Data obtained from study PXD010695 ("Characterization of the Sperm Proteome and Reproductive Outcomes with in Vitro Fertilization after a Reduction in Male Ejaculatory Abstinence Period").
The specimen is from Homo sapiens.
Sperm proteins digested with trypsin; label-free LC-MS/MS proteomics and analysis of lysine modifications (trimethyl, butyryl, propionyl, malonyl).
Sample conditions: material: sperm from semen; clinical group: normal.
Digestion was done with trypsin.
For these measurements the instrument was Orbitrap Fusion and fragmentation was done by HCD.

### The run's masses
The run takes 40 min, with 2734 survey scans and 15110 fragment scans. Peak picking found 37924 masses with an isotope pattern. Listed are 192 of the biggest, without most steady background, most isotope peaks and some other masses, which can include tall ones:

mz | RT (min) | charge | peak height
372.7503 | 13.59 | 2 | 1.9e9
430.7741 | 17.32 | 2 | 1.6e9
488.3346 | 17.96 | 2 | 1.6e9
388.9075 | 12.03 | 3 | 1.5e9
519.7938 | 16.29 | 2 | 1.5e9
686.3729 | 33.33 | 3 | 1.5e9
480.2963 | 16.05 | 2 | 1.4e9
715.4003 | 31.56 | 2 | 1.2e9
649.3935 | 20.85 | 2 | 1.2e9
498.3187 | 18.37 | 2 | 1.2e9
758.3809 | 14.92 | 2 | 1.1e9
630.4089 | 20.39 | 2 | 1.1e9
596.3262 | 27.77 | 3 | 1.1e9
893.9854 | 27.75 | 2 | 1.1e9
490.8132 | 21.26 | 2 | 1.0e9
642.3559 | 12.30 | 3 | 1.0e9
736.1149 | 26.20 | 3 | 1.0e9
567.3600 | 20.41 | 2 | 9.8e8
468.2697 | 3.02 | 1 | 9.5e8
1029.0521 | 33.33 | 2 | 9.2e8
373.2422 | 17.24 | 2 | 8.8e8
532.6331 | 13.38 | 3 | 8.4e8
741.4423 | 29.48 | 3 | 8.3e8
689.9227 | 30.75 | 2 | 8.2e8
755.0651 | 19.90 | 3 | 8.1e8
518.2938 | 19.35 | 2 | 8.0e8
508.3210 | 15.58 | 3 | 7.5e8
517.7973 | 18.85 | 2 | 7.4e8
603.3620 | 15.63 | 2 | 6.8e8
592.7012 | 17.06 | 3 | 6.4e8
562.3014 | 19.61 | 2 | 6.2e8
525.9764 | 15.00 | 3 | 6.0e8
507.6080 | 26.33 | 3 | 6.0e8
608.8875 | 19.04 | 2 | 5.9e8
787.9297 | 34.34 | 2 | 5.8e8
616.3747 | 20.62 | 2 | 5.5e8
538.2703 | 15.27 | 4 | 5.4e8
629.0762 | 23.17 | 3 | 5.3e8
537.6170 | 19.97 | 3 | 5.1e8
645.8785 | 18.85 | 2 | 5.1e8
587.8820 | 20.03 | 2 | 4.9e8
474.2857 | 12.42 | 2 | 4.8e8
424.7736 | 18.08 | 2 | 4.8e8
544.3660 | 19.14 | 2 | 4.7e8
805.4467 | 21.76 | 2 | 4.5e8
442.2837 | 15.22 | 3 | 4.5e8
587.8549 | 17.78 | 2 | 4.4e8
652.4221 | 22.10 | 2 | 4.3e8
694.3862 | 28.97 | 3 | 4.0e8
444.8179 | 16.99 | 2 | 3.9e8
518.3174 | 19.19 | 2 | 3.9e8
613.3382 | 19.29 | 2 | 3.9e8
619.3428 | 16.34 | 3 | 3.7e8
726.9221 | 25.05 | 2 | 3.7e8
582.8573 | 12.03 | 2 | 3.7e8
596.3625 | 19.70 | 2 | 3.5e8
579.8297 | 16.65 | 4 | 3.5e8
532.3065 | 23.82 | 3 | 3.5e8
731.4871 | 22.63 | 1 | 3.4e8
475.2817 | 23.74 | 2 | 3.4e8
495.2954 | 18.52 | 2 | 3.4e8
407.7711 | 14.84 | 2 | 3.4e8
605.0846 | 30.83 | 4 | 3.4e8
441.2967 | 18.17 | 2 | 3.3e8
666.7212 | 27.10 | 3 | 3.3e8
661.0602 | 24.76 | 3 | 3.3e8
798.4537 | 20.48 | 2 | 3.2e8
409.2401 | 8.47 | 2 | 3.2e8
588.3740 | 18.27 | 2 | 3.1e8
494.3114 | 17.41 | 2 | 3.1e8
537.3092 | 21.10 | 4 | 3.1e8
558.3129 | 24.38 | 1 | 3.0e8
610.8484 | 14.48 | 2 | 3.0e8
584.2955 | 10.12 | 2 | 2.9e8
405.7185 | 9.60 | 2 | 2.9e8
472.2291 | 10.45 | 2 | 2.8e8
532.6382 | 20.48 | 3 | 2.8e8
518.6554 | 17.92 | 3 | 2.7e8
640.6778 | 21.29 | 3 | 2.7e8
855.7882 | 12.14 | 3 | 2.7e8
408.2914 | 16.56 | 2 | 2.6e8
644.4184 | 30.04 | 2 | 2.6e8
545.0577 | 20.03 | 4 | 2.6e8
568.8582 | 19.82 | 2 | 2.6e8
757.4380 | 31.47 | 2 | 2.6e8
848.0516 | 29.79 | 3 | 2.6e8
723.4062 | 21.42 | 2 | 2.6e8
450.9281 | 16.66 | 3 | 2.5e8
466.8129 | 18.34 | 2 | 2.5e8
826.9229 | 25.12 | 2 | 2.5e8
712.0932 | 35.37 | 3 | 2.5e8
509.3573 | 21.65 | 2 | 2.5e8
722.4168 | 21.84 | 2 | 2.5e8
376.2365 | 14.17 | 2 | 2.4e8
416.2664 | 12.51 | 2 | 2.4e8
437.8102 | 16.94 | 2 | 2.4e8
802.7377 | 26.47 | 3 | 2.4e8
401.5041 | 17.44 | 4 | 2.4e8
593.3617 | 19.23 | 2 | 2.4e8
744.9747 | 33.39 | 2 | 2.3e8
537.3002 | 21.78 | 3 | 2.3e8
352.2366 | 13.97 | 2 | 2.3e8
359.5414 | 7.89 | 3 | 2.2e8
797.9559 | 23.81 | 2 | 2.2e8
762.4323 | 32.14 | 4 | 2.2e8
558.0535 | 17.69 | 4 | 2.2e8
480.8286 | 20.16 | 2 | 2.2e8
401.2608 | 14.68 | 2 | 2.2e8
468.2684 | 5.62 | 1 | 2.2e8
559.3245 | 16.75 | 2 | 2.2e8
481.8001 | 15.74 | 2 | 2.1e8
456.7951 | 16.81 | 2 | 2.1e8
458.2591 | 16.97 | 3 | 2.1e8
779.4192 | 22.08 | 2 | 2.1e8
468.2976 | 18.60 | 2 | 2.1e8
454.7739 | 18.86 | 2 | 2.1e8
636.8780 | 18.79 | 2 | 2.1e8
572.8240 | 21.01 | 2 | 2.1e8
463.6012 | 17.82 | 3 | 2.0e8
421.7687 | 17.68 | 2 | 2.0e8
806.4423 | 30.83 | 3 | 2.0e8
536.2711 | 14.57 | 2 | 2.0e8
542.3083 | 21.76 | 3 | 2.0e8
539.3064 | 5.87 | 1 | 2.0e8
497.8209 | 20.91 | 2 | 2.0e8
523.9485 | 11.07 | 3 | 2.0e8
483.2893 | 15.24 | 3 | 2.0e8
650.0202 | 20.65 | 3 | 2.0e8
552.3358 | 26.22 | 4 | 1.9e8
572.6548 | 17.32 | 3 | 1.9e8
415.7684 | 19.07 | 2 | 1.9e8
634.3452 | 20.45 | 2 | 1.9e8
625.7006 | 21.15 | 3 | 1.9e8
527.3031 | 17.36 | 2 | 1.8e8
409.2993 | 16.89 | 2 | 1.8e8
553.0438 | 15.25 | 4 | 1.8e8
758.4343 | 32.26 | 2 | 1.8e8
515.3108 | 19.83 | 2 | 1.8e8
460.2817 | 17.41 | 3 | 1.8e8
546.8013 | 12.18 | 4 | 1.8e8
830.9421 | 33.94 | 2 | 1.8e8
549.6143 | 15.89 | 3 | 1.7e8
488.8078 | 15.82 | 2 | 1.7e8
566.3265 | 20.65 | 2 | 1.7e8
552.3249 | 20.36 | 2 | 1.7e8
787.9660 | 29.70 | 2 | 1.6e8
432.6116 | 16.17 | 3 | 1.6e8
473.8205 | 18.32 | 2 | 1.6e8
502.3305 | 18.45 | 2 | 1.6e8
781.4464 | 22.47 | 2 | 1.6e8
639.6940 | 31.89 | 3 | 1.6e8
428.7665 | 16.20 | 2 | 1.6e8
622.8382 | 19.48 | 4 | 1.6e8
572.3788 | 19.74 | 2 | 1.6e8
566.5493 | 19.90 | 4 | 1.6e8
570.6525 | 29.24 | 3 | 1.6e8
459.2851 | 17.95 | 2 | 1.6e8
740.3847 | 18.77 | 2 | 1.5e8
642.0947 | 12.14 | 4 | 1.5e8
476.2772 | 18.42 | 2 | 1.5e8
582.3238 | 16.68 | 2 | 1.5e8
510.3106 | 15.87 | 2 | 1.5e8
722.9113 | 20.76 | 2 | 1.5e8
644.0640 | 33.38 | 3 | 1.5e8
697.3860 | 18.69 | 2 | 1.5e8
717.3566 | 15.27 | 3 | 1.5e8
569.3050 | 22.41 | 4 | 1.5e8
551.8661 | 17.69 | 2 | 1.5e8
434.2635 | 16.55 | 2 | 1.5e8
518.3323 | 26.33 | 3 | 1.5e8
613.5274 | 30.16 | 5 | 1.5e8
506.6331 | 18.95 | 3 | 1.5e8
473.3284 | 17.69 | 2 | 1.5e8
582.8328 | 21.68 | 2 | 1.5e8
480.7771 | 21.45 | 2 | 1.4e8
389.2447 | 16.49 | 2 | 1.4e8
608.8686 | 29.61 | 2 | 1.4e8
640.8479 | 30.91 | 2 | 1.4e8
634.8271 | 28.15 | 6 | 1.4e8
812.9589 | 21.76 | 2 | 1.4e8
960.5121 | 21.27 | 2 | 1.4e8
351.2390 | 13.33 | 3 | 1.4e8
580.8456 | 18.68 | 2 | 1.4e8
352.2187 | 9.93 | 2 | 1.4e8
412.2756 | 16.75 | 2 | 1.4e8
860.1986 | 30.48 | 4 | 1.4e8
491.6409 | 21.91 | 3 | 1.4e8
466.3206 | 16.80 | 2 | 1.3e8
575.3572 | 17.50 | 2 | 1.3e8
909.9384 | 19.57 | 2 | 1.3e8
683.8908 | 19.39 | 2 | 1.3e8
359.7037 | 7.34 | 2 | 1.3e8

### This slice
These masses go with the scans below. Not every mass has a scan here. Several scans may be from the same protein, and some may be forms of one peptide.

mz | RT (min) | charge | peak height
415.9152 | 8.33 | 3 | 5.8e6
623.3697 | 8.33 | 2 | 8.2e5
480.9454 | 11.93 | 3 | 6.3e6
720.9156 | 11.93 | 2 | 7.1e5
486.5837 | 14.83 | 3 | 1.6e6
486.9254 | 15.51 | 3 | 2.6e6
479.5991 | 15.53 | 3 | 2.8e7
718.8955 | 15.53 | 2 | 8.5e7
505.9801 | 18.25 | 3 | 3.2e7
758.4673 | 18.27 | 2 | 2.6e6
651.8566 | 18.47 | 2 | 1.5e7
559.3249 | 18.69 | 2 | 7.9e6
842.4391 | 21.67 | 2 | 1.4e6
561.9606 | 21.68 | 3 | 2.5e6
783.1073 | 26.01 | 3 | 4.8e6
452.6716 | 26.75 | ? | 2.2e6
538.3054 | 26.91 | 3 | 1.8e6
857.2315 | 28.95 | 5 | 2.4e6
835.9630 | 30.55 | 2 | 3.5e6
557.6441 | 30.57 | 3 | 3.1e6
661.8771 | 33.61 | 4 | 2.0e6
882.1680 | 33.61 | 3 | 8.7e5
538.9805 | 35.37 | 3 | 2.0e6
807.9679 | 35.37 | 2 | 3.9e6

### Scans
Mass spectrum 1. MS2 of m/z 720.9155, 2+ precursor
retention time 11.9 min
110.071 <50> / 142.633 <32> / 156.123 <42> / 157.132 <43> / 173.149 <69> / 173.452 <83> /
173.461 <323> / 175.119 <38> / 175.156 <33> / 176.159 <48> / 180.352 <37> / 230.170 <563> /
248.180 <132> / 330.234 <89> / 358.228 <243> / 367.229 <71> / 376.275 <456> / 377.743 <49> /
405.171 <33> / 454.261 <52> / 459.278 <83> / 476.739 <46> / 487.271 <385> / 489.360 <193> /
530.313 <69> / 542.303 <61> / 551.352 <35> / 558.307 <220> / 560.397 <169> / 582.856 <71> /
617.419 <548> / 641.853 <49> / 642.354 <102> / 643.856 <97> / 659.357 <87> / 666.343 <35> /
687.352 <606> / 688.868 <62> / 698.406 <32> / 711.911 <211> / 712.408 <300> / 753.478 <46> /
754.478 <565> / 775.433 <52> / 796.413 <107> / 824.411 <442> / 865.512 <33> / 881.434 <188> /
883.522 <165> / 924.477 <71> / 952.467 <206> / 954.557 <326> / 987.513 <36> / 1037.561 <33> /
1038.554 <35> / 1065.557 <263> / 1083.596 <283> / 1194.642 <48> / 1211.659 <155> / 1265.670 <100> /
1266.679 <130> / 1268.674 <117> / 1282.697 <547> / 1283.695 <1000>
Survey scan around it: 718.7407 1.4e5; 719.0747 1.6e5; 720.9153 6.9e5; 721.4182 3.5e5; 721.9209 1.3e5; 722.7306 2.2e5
Proposed sequence: (+229.16)-QEAEHGALK(+229.16) (prob. 99%)
Source protein: T-complex protein 11 homolog (TCP11, Q8WWU5)
Identified fragments: 376.275: y1, 489.360: y2, 560.397: y3, 617.419: y4, 754.478: y5, 377.743: y5^2+, 883.522: y6, 954.557: y7, 1083.596: y8, 542.303: y8^2+, 358.228: b1, 487.271: b2, 558.307: b3, 687.352: b4, 824.411: b5, 881.434: b6, 952.467: b7, 476.739: b7^2+, 1065.557: b8, 865.512: y6-H2O, 330.234: a1, 459.278: a2, 530.313: a3, 659.357: a4, 796.413: a5, 924.477: a7, 1037.561: a8, 711.911: p-H2O^2+, 712.408: p-NH3^2+, 110.071: imm. H, 230.170: tag ion

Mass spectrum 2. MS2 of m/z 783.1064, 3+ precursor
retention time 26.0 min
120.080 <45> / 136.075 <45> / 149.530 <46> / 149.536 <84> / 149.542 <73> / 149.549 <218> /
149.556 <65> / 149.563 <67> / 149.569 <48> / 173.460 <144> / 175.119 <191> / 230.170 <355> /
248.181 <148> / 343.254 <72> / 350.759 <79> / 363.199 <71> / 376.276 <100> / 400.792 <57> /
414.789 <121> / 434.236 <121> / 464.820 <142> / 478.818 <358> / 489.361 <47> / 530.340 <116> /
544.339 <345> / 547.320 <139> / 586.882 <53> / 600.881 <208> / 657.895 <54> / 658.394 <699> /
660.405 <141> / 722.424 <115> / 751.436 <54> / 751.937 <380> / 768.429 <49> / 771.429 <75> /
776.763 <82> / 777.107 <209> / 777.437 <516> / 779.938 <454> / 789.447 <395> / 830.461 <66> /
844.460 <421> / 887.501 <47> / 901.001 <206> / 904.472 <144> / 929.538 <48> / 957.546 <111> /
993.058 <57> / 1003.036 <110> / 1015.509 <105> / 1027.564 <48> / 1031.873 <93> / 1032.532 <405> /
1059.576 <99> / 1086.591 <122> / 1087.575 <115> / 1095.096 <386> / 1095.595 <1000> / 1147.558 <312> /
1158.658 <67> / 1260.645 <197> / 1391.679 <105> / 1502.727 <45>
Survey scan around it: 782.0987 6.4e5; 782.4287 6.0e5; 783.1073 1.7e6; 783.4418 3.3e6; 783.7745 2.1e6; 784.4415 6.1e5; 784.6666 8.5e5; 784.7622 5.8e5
Proposed sequence: (+229.16)-LK(+229.16)QQMLDQDELLASTR (prob. 99%)
Source protein: Kinesin heavy chain isoform 5C (KIF5C, O60282)
Identified fragments: 175.119: y1, 363.199: y3, 434.236: y4, 547.320: y5, 660.405: y6, 789.447: y7, 904.472: y8, 1032.532: y9, 1147.558: y10, 1260.645: y11, 1391.679: y12, 1003.036: y15^2+, 343.254: b1, 350.759: b2^2+, 414.789: b3^2+, 478.818: b4^2+, 544.339: b5^2+, 600.881: b6^2+, 658.394: b7^2+, 722.424: b8^2+, 779.938: b9^2+, 844.460: b10^2+, 901.001: b11^2+, 957.546: b12^2+, 993.058: b13^2+, 771.429: y7-H2O, 1015.509: y9-NH3, 1502.727: y13-NH3, 1027.564: b14-H2O^2+, 777.107: p-H2O^3+, 777.437: p-NH3^3+, 230.170: tag ion

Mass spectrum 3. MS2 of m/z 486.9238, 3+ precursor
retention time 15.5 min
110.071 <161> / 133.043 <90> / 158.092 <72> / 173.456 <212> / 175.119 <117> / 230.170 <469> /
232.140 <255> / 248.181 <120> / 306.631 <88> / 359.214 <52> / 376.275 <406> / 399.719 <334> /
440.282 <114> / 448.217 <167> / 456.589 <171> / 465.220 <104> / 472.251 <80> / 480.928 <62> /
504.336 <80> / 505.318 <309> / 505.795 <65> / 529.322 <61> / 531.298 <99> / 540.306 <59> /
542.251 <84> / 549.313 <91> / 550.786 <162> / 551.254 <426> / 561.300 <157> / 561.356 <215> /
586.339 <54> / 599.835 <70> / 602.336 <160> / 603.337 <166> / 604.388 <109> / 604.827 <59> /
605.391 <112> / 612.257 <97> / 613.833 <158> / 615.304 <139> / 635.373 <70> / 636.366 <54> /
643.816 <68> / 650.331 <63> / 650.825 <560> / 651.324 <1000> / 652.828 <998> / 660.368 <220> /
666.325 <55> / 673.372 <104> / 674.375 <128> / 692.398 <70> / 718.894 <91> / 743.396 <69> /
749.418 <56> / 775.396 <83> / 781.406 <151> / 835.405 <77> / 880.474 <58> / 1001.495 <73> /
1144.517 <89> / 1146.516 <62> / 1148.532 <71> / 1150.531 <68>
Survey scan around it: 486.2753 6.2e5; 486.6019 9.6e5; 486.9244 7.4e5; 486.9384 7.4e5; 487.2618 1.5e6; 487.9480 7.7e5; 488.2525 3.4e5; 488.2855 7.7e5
Proposed sequence: (+229.16)-ETAAAC(+57.02)VEK(+229.16) with a sodium ion in place of a proton (+21.982 Da) (unlocalised) (prob. 30%) or anything else (prob. 70%)
Source protein: Translin (TSN, Q15631), if the peptide is right
Identified fragments: 376.275: y1, 550.786: y8^2+, 359.214: b1, 531.298: b3, 602.336: b4, 673.372: b5, 480.928: p-H2O^3+, 133.043: imm. C(cam), 230.170: tag ion

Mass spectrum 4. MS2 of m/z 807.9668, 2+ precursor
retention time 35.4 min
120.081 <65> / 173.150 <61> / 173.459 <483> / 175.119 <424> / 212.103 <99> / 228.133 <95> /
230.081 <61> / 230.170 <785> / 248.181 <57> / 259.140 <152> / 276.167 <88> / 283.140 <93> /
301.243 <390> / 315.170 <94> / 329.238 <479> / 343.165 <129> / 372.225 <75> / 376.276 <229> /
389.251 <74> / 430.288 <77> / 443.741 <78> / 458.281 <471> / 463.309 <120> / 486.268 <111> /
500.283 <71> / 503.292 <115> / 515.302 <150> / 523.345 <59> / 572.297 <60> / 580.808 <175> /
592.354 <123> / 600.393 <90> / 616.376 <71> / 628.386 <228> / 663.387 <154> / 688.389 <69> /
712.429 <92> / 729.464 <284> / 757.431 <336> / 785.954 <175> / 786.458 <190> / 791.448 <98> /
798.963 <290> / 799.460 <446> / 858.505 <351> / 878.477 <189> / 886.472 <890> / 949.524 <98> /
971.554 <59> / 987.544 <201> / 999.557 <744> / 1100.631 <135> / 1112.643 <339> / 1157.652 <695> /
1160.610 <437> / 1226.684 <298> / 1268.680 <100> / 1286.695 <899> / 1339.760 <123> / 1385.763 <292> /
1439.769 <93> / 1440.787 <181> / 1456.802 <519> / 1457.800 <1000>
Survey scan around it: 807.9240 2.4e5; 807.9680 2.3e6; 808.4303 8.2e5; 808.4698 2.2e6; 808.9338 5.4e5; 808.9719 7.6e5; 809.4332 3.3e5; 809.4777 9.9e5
Proposed sequence: (+229.16)-VEGLEELINLTR (prob. 99%)
Source protein: Leucine-rich repeat and coiled-coil domain-containing protein 1 (LRRCC1, Q9C099)
Identified fragments: 175.119: y1, 276.167: y2, 389.251: y3, 503.292: y4, 616.376: y5, 729.464: y6, 858.505: y7, 987.544: y8, 1100.631: y9, 1157.652: y10, 1286.695: y11, 329.238: b1, 458.281: b2, 515.302: b3, 628.386: b4, 757.431: b5, 886.472: b6, 999.557: b7, 1112.643: b8, 1226.684: b9, 1339.760: b10, 259.140: y2-NH3, 372.225: y3-NH3, 486.268: y4-NH3, 712.429: y6-NH3, 1268.680: y11-H2O, 301.243: a1, 430.288: a2, 600.393: a4, 971.554: a7, 798.963: p-H2O^2+, 799.460: p-NH3^2+, 228.133: IN internal, 230.170: tag ion

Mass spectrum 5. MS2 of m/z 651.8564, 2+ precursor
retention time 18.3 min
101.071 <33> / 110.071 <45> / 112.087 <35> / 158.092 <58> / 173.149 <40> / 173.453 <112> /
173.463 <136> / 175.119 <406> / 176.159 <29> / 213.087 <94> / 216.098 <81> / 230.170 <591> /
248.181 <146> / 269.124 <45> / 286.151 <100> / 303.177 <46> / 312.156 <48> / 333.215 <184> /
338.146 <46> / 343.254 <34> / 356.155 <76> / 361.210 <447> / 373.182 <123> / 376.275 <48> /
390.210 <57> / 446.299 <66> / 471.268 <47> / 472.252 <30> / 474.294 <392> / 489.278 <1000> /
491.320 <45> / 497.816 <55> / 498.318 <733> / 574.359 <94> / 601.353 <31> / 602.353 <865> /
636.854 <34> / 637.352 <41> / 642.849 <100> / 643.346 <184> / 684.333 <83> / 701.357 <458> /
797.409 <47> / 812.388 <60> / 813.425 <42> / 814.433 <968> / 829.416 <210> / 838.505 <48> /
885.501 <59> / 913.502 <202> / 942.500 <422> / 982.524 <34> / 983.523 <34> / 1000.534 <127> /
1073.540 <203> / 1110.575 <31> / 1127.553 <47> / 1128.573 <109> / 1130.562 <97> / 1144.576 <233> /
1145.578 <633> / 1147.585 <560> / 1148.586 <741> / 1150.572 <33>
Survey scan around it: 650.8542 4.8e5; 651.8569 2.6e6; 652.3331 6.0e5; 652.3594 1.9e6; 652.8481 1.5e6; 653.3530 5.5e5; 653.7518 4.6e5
Proposed sequence: (+229.16)-MLQPDVSQR (prob. 99%)
Source protein: Testis-specific serine/threonine-protein kinase 2 (TSSK2, Q96PF2)
Identified fragments: 175.119: y1, 303.177: y2, 390.210: y3, 489.278: y4, 701.357: y6, 829.416: y7, 942.500: y8, 361.210: b1, 474.294: b2, 602.353: b3, 814.433: b5, 913.502: b6, 1000.534: b7, 158.092: y1-NH3, 286.151: y2-NH3, 373.182: y3-NH3, 471.268: y4-H2O, 472.252: y4-NH3, 684.333: y6-NH3, 812.388: y7-NH3, 797.409: b5-NH3, 982.524: b7-H2O, 1110.575: b8-H2O, 333.215: a1, 446.299: a2, 574.359: a3, 885.501: a6, 642.849: p-H2O^2+, 643.346: p-NH3^2+, 213.087: PD internal, 216.098: SQ internal, 312.156: PDV internal, 101.071: imm. Q, 112.087: imm. R-NH3, 230.170: tag ion, 983.523: b7-H2O M+1

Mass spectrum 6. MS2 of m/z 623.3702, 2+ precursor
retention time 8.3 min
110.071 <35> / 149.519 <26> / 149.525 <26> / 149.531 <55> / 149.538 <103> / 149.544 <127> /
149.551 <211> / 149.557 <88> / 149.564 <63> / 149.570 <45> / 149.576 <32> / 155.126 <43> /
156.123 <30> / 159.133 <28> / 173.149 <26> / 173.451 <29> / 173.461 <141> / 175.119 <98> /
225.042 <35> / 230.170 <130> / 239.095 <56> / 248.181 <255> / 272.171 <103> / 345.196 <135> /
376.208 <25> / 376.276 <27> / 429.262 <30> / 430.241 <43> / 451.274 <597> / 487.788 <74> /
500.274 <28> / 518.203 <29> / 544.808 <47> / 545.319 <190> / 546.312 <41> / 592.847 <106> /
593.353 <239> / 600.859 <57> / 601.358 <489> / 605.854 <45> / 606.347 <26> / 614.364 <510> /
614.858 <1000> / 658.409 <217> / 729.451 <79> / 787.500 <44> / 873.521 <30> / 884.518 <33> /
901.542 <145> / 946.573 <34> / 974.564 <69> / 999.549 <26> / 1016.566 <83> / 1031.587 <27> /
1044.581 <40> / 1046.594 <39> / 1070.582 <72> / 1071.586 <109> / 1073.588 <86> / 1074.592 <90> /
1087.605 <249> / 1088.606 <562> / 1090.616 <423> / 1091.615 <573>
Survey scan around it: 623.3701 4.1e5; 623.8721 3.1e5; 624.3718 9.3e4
Proposed sequence: (+229.16)-DNK(+229.16)GTPR (prob. 99%)
Source protein: Hexokinase-1 (HK1, P19367)
Identified fragments: 175.119: y1, 272.171: y2, 430.241: y4, 787.500: y5, 901.542: y6, 451.274: y6^2+, 345.196: b1, 873.521: b4, 974.564: b5, 487.788: b5^2+, 884.518: y6-NH3, 946.573: a5, 614.364: p-H2O^2+, 614.858: p-NH3^2+, 230.170: tag ion

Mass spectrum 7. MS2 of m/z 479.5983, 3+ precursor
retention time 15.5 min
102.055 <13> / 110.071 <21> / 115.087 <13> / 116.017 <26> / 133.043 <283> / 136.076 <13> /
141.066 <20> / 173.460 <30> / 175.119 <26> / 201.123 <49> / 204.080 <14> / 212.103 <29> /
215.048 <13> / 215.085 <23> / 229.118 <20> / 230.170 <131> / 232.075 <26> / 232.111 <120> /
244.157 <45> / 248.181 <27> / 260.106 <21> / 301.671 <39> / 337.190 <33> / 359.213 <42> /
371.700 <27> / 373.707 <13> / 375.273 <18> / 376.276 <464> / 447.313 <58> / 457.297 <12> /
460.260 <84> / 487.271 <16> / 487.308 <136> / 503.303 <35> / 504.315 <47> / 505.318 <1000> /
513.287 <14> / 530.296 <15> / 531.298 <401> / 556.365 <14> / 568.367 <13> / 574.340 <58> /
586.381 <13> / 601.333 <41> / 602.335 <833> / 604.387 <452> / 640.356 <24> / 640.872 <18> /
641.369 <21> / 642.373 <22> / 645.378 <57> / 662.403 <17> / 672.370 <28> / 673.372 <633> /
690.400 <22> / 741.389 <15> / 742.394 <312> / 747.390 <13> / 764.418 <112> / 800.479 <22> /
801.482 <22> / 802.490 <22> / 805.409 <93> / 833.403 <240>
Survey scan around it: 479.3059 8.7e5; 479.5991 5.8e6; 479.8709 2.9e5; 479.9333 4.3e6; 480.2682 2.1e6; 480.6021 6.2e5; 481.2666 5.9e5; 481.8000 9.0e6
Proposed sequence: (+229.16)-ETAAAC(+57.02)VEK(+229.16) (prob. 99%)
Source protein: Translin (TSN, Q15631)
Identified fragments: 376.276: y1, 505.318: y2, 604.387: y3, 764.418: y4, 359.213: b1, 460.260: b2, 531.298: b3, 602.335: b4, 673.372: b5, 833.403: b6, 487.308: y2-H2O, 244.157: y2-H2O^2+, 586.381: y3-H2O, 747.390: y4-NH3, 373.707: y4-H2O^2+, 513.287: b3-H2O, 503.303: a3, 574.340: a4, 645.378: a5, 805.409: a6, 201.123: VE-CO internal, 204.080: AC(+57.02)-CO internal, 229.118: VE internal, 232.075: AC(+57.02) internal, 232.111: C(+57.02)V-CO internal, 260.106: C(+57.02)V internal, 102.055: imm. E, 133.043: imm. C(cam), 230.170: tag ion

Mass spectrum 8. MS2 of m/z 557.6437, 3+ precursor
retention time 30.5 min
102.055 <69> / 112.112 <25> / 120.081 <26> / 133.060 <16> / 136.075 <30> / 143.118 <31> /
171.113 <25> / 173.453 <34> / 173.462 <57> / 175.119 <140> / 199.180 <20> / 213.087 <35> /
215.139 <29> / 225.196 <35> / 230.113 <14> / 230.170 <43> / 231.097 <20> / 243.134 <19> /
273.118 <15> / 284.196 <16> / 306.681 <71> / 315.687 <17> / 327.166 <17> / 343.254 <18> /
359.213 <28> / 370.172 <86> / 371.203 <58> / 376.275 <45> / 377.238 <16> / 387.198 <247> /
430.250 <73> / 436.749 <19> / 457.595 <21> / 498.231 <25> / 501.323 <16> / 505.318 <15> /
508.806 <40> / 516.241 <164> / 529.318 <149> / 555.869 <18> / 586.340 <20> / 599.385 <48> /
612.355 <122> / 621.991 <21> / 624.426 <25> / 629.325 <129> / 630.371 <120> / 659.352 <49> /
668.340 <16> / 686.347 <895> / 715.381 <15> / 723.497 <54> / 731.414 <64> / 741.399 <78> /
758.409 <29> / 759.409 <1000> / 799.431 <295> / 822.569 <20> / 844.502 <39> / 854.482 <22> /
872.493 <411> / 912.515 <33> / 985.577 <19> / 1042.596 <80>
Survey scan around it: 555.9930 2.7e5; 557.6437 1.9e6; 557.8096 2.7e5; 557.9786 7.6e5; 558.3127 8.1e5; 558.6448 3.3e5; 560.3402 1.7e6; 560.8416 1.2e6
Proposed sequence: (+229.16)-EAVTEILGIEPDR (prob. 99%)
Source protein: Translin (TSN, Q15631)
Identified fragments: 175.119: y1, 387.198: y3, 516.241: y4, 629.325: y5, 686.347: y6, 799.431: y7, 912.515: y8, 359.213: b1, 430.250: b2, 529.318: b3, 630.371: b4, 759.409: b5, 872.493: b6, 985.577: b7, 1042.596: b8, 273.118: y2-NH3, 370.172: y3-NH3, 498.231: y4-H2O, 668.340: y6-H2O, 612.355: b4-H2O, 741.399: b5-H2O, 854.482: b6-H2O, 501.323: a3, 731.414: a5, 844.502: a6, 143.118: AV-CO internal, 171.113: AV internal, 213.087: PD internal, 215.139: EI-CO internal, 231.097: TE internal, 243.134: EI internal, 284.196: ILG internal, 102.055: imm. E, 230.170: tag ion

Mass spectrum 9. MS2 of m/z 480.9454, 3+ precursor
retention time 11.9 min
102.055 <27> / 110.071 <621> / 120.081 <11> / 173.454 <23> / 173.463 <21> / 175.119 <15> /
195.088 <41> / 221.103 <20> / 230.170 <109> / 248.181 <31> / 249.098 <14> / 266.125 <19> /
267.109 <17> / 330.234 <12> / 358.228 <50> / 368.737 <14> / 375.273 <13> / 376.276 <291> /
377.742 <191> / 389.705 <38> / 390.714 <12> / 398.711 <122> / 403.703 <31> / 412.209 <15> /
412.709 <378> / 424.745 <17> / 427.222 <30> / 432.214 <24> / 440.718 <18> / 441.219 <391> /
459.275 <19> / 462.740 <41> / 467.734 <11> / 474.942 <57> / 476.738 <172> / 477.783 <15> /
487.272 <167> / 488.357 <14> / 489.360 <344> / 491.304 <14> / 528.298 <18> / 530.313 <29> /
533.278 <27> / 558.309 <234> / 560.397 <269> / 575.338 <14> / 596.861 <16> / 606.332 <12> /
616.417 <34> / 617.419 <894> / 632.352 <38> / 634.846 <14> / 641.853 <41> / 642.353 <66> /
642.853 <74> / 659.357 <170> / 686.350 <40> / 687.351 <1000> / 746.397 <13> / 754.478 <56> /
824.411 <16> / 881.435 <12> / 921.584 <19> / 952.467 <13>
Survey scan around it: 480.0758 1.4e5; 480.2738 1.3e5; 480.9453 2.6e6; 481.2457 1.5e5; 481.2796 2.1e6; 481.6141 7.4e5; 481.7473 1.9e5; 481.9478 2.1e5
The same neutral mass as scan 1, in a different charge state and at about the same time. The peaks in common include scan 1's b7, b7^2+, y1, y2, y3, y4, y5 and y5^2+.
Proposed sequence: (+229.16)-QEAEHGALK(+229.16) (prob. 99%)
Source protein: T-complex protein 11 homolog (TCP11, Q8WWU5)
Identified fragments: 376.276: y1, 489.360: y2, 560.397: y3, 617.419: y4, 754.478: y5, 377.742: y5^2+, 477.783: y7^2+, 358.228: b1, 487.272: b2, 558.309: b3, 687.351: b4, 824.411: b5, 412.709: b5^2+, 881.435: b6, 441.219: b6^2+, 952.467: b7, 476.738: b7^2+, 533.278: b8^2+, 403.703: b5-H2O^2+, 432.214: b6-H2O^2+, 467.734: b7-H2O^2+, 330.234: a1, 459.275: a2, 530.313: a3, 659.357: a4, 474.942: p-H2O^3+, 195.088: HG internal, 249.098: EH-H2O internal, 266.125: HGA internal, 267.109: EH internal, 102.055: imm. E, 110.071: imm. H, 230.170: tag ion

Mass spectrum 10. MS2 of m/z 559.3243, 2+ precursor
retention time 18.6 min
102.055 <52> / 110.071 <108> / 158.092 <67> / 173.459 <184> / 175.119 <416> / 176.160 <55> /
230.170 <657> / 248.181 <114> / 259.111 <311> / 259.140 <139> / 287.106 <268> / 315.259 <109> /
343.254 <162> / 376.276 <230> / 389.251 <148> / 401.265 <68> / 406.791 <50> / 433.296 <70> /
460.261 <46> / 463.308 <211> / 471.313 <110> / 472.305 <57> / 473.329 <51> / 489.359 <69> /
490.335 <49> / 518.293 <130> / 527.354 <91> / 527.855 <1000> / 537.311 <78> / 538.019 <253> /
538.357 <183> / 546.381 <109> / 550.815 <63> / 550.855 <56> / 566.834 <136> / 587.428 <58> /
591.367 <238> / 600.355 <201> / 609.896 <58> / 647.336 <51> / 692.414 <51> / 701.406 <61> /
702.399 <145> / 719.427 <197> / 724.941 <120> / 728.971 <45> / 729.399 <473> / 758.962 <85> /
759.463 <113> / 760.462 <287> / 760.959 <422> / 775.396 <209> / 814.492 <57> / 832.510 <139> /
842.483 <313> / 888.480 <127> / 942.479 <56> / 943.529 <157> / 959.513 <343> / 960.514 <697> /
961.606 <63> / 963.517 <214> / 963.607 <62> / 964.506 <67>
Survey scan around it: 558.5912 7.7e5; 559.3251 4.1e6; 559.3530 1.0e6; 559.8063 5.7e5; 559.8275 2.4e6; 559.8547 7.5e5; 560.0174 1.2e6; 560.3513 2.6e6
Proposed sequence: (+229.16)-IQEELTR (prob. 90%) or (+229.16)-LQEELTR (prob. 5%)
Source protein: Kinesin heavy chain isoform 5C (KIF5C, O60282) (or a close relative)
Identified fragments (first sequence): 175.119: y1, 389.251: y3, 518.293: y4, 647.336: y5, 775.396: y6, 343.254: b1, 471.313: b2, 600.355: b3, 729.399: b4, 842.483: b5, 943.529: b6, 158.092: y1-NH3, 259.140: y2-NH3, 315.259: a1, 701.406: a4, 814.492: a5, 550.815: p-NH3^2+, 102.055: imm. E, 230.170: tag ion

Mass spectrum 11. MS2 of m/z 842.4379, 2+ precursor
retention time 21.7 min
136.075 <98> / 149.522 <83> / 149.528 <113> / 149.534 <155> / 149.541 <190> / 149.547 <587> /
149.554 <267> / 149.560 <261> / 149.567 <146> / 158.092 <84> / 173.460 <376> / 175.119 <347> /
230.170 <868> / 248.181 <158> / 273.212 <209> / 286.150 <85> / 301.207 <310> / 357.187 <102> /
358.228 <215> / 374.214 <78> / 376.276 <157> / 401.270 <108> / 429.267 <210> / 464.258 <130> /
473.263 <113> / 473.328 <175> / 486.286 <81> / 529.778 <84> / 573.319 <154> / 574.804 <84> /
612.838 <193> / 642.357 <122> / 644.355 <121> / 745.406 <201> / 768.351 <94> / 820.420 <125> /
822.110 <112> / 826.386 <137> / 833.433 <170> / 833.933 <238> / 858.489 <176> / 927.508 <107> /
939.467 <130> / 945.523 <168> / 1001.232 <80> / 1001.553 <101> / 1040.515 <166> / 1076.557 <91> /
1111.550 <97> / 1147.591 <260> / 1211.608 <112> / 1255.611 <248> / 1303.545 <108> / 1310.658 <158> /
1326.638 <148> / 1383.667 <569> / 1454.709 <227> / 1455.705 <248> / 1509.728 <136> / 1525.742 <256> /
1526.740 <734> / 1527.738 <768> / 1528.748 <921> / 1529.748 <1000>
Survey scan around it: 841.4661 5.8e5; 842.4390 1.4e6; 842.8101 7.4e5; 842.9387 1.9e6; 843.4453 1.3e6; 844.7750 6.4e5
Proposed sequence: (+229.16)-AGAGSATLSMAYAGAR (prob. 99%)
Source protein: Malate dehydrogenase, mitochondrial (MDH2, P40926)
Identified fragments: 175.119: y1, 374.214: y4, 826.386: y8, 939.467: y9, 1040.515: y10, 1111.550: y11, 1255.611: y13, 1326.638: y14, 1383.667: y15, 301.207: b1, 358.228: b2, 429.267: b3, 486.286: b4, 573.319: b5, 644.355: b6, 745.406: b7, 858.489: b8, 945.523: b9, 1076.557: b10, 1147.591: b11, 1310.658: b12, 158.092: y1-NH3, 286.150: y3-NH3, 357.187: y4-NH3, 927.508: b9-H2O, 273.212: a1, 401.270: a3, 833.433: p-H2O^2+, 833.933: p-NH3^2+, 136.075: imm. Y, 230.170: tag ion

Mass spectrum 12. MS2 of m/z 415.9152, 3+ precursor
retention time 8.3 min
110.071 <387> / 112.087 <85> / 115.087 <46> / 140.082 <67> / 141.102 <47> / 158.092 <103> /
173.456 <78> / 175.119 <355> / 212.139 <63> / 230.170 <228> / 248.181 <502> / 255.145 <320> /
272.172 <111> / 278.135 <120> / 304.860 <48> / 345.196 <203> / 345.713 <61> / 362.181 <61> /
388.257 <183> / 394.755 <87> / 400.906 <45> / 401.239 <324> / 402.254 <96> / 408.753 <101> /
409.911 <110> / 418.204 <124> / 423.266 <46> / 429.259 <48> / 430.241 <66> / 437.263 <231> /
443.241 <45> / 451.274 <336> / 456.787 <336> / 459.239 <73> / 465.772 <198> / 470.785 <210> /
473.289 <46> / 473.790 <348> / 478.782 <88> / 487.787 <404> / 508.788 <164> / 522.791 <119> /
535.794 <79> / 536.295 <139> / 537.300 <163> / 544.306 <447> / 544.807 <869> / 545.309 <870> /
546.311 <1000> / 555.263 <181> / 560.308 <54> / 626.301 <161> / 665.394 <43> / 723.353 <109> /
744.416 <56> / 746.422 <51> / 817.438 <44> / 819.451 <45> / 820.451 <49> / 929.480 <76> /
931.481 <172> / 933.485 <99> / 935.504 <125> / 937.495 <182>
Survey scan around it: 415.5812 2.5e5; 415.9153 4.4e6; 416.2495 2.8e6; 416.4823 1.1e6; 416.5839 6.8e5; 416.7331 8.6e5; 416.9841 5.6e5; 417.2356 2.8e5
The same neutral mass as scan 6, in a different charge state and at about the same time. Shared peaks include that scan's b1, b5^2+, y1, y2, y4 and y6^2+.
Proposed sequence: (+229.16)-DNK(+229.16)GTPR (prob. 99%)
Source protein: Hexokinase-1 (HK1, P19367)
Identified fragments: 175.119: y1, 272.172: y2, 430.241: y4, 451.274: y6^2+, 345.196: b1, 459.239: b2, 408.753: b3^2+, 437.263: b4^2+, 487.787: b5^2+, 158.092: y1-NH3, 255.145: y2-NH3, 478.782: b5-H2O^2+, 409.911: p-H2O^3+, 112.087: imm. R-NH3, 230.170: tag ion

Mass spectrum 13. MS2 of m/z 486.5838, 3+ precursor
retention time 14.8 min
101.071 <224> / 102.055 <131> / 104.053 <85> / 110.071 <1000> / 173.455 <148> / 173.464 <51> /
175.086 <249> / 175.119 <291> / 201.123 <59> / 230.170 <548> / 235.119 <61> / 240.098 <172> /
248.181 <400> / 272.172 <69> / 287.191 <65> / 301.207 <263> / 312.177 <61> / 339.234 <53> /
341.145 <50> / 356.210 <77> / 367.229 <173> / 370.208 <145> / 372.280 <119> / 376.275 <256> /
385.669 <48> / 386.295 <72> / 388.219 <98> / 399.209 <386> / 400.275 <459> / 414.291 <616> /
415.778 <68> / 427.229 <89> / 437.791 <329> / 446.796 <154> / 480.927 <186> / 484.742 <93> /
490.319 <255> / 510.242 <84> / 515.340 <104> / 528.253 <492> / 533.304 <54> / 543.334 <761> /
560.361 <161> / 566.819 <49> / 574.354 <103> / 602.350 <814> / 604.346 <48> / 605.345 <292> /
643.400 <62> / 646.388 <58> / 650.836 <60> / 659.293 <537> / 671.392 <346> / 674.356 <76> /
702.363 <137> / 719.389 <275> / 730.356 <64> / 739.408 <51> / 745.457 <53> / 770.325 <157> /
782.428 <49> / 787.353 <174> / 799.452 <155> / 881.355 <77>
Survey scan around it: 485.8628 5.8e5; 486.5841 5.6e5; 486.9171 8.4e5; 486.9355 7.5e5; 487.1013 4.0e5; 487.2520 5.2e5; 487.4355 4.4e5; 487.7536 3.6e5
Proposed sequence: (+229.16)-ALEQQMESHR (prob. 99%)
Source protein: Kinesin heavy chain isoform 5C (KIF5C, O60282)
Identified fragments: 175.119: y1, 312.177: y2, 399.209: y3, 528.253: y4, 659.293: y5, 787.353: y6, 301.207: b1, 414.291: b2, 543.334: b3, 671.392: b4, 799.452: b5, 510.242: y4-H2O, 770.325: y6-NH3, 385.669: y6-NH3^2+, 782.428: b5-NH3, 386.295: a2, 515.340: a3, 643.400: a4, 101.071: imm. Q, 102.055: imm. E, 104.053: imm. M, 110.071: imm. H, 230.170: tag ion

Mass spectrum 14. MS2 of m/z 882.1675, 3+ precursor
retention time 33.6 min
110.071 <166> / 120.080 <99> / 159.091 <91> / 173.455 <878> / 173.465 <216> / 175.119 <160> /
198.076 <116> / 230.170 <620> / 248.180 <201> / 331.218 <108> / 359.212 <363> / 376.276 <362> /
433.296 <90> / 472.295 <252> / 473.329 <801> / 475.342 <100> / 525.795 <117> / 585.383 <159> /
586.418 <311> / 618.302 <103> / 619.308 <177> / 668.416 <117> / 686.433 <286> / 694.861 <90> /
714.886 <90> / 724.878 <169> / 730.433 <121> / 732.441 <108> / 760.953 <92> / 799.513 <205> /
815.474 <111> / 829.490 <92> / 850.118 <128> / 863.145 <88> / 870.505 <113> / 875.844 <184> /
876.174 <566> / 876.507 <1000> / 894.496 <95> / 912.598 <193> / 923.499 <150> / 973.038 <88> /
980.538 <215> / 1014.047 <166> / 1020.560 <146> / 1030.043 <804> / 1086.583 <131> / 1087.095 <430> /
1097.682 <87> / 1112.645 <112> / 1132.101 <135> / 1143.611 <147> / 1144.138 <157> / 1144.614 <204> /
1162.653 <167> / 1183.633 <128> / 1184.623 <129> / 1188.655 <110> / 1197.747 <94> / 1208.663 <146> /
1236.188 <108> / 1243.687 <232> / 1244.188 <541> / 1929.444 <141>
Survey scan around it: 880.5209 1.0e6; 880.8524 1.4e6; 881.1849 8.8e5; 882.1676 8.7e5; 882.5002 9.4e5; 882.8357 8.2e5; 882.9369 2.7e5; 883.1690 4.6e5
Proposed sequence: (+229.16)-EILTLLQGVHQGAGFQDIPK(+229.16), carrying a sodium ion in place of a proton (+21.982 Da) at an undetermined site (prob. 90%)
Source protein: Translin (TSN, Q15631)
Identified fragments: 376.276: y1, 473.329: y2, 586.418: y3, 1183.633: y9, 724.878: y11^2+, 923.499: y15^2+, 1087.095: y18^2+, 359.212: b1, 472.295: b2, 585.383: b3, 686.433: b4, 799.513: b5, 912.598: b6, 1097.682: b8, 1030.043: b17^2+, 1086.583: b18^2+, 980.538: y6-H2O, 668.416: b4-H2O, 815.474: b14-NH3^2+, 331.218: a1, 876.174: p-H2O^3+, 876.507: p-NH3^3+, 110.071: imm. H, 120.080: imm. F, 230.170: tag ion

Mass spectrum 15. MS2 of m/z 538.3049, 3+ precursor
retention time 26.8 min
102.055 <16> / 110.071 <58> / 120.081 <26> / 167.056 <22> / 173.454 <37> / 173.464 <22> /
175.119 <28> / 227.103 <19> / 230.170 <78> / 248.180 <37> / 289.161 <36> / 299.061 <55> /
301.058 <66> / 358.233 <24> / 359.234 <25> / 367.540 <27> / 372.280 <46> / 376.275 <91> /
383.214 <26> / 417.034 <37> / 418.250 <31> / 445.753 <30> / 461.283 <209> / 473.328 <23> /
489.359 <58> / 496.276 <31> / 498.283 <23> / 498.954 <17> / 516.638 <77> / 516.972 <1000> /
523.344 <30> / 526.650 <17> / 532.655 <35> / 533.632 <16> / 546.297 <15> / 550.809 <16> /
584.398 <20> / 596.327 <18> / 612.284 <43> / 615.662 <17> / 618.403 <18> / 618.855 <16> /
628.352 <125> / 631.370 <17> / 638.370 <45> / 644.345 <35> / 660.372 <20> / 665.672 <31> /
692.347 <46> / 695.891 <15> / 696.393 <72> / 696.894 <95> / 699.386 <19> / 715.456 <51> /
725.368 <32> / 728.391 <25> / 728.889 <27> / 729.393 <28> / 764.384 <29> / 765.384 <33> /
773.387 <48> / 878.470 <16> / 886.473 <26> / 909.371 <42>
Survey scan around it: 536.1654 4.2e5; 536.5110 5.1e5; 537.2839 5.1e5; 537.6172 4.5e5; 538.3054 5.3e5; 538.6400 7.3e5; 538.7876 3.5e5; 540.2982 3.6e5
Proposed sequence: unidentified

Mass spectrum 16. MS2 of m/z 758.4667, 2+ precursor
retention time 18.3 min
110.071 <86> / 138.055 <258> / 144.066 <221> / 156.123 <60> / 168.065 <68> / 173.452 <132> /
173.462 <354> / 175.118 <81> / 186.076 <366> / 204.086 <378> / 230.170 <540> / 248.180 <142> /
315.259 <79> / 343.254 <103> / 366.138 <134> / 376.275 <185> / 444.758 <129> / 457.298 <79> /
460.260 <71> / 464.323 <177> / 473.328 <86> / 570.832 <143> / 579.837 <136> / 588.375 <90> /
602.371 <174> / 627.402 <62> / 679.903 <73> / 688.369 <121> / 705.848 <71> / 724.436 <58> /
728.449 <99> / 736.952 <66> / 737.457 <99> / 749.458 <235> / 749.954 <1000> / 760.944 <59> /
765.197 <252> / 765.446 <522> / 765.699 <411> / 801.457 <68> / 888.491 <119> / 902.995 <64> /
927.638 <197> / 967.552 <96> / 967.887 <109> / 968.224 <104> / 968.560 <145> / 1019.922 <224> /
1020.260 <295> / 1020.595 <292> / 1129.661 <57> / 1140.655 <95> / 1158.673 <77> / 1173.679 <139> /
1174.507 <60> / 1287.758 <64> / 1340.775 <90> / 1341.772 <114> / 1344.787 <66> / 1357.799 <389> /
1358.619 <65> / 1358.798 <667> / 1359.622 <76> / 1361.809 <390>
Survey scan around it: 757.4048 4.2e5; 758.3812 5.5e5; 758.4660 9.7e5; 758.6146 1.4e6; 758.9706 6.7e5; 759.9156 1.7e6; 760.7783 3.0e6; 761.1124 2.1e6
Proposed sequence: (+229.16)-LNLSTRPEK(+229.16) (prob. 90%)
Source protein: Threonine--tRNA ligase 1, cytoplasmic (TARS1, P26639)
Identified fragments: 376.275: y1, 602.371: y3, 1173.679: y8, 343.254: b1, 457.298: b2, 1140.655: b8, 570.832: b8^2+, 315.259: a1, 749.458: p-H2O^2+, 749.954: p-NH3^2+, 230.170: tag ion

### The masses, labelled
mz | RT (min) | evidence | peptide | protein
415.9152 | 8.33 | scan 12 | (+229.16)-DNK(+229.16)GTPR | HK1
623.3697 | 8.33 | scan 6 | (+229.16)-DNK(+229.16)GTPR | HK1
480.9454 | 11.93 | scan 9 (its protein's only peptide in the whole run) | (+229.16)-QEAEHGALK(+229.16) | TCP11 (rests on one peptide)
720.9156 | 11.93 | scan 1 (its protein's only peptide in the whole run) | (+229.16)-QEAEHGALK(+229.16) | TCP11 (rests on one peptide)
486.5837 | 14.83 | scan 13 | (+229.16)-ALEQQMESHR | KIF5C
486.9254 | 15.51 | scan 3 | (+229.16)-ETAAAC(+57.02)VEK(+229.16), carrying a sodium ion in place of a proton (+21.982 Da) at an undetermined site (only a guess) | TSN, if the peptide is right
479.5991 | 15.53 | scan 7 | (+229.16)-ETAAAC(+57.02)VEK(+229.16) | TSN
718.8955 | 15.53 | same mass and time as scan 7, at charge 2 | (+229.16)-ETAAAC(+57.02)VEK(+229.16) | TSN
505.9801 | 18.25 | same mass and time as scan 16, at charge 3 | (+229.16)-LNLSTRPEK(+229.16) | TARS1
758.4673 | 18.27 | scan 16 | (+229.16)-LNLSTRPEK(+229.16) | TARS1
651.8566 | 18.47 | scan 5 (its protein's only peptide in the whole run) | (+229.16)-MLQPDVSQR | TSSK2 (rests on one peptide)
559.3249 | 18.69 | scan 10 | (+229.16)-IQEELTR | KIF5C (or a close relative)
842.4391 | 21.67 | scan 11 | (+229.16)-AGAGSATLSMAYAGAR | MDH2
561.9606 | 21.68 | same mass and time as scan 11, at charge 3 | (+229.16)-AGAGSATLSMAYAGAR | MDH2
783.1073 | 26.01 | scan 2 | (+229.16)-LK(+229.16)QQMLDQDELLASTR | KIF5C
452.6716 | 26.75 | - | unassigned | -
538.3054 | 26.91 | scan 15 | unassigned | -
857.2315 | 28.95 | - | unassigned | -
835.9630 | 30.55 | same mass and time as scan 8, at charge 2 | (+229.16)-EAVTEILGIEPDR | TSN
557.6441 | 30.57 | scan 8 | (+229.16)-EAVTEILGIEPDR | TSN
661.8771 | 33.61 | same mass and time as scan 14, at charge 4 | (+229.16)-EILTLLQGVHQGAGFQDIPK(+229.16) with a sodium ion in place of a proton (+21.982 Da) (unlocalised) | TSN
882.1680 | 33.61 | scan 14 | (+229.16)-EILTLLQGVHQGAGFQDIPK(+229.16) and a sodium ion in place of a proton (+21.982 Da), position not fixed by the fragments | TSN
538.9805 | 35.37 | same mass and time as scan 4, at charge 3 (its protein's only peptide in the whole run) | (+229.16)-VEGLEELINLTR | LRRCC1 (rests on one peptide)
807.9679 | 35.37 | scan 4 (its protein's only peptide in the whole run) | (+229.16)-VEGLEELINLTR | LRRCC1 (rests on one peptide)

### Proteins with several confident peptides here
- Scans 2, 10 and 13: 3 peptides of Kinesin heavy chain isoform 5C (KIF5C, O60282). These scans cover residues 445-460, 466-472 and 702-711 of its 957 residues. 1 of the peptides could also come from a close relative.
- Scans 7, 8 and 14: 3 peptides of Translin (TSN, Q15631). These scans cover residues 37-56, 117-129 and 220-228 of its 228 residues. Scan 3 may belong here too.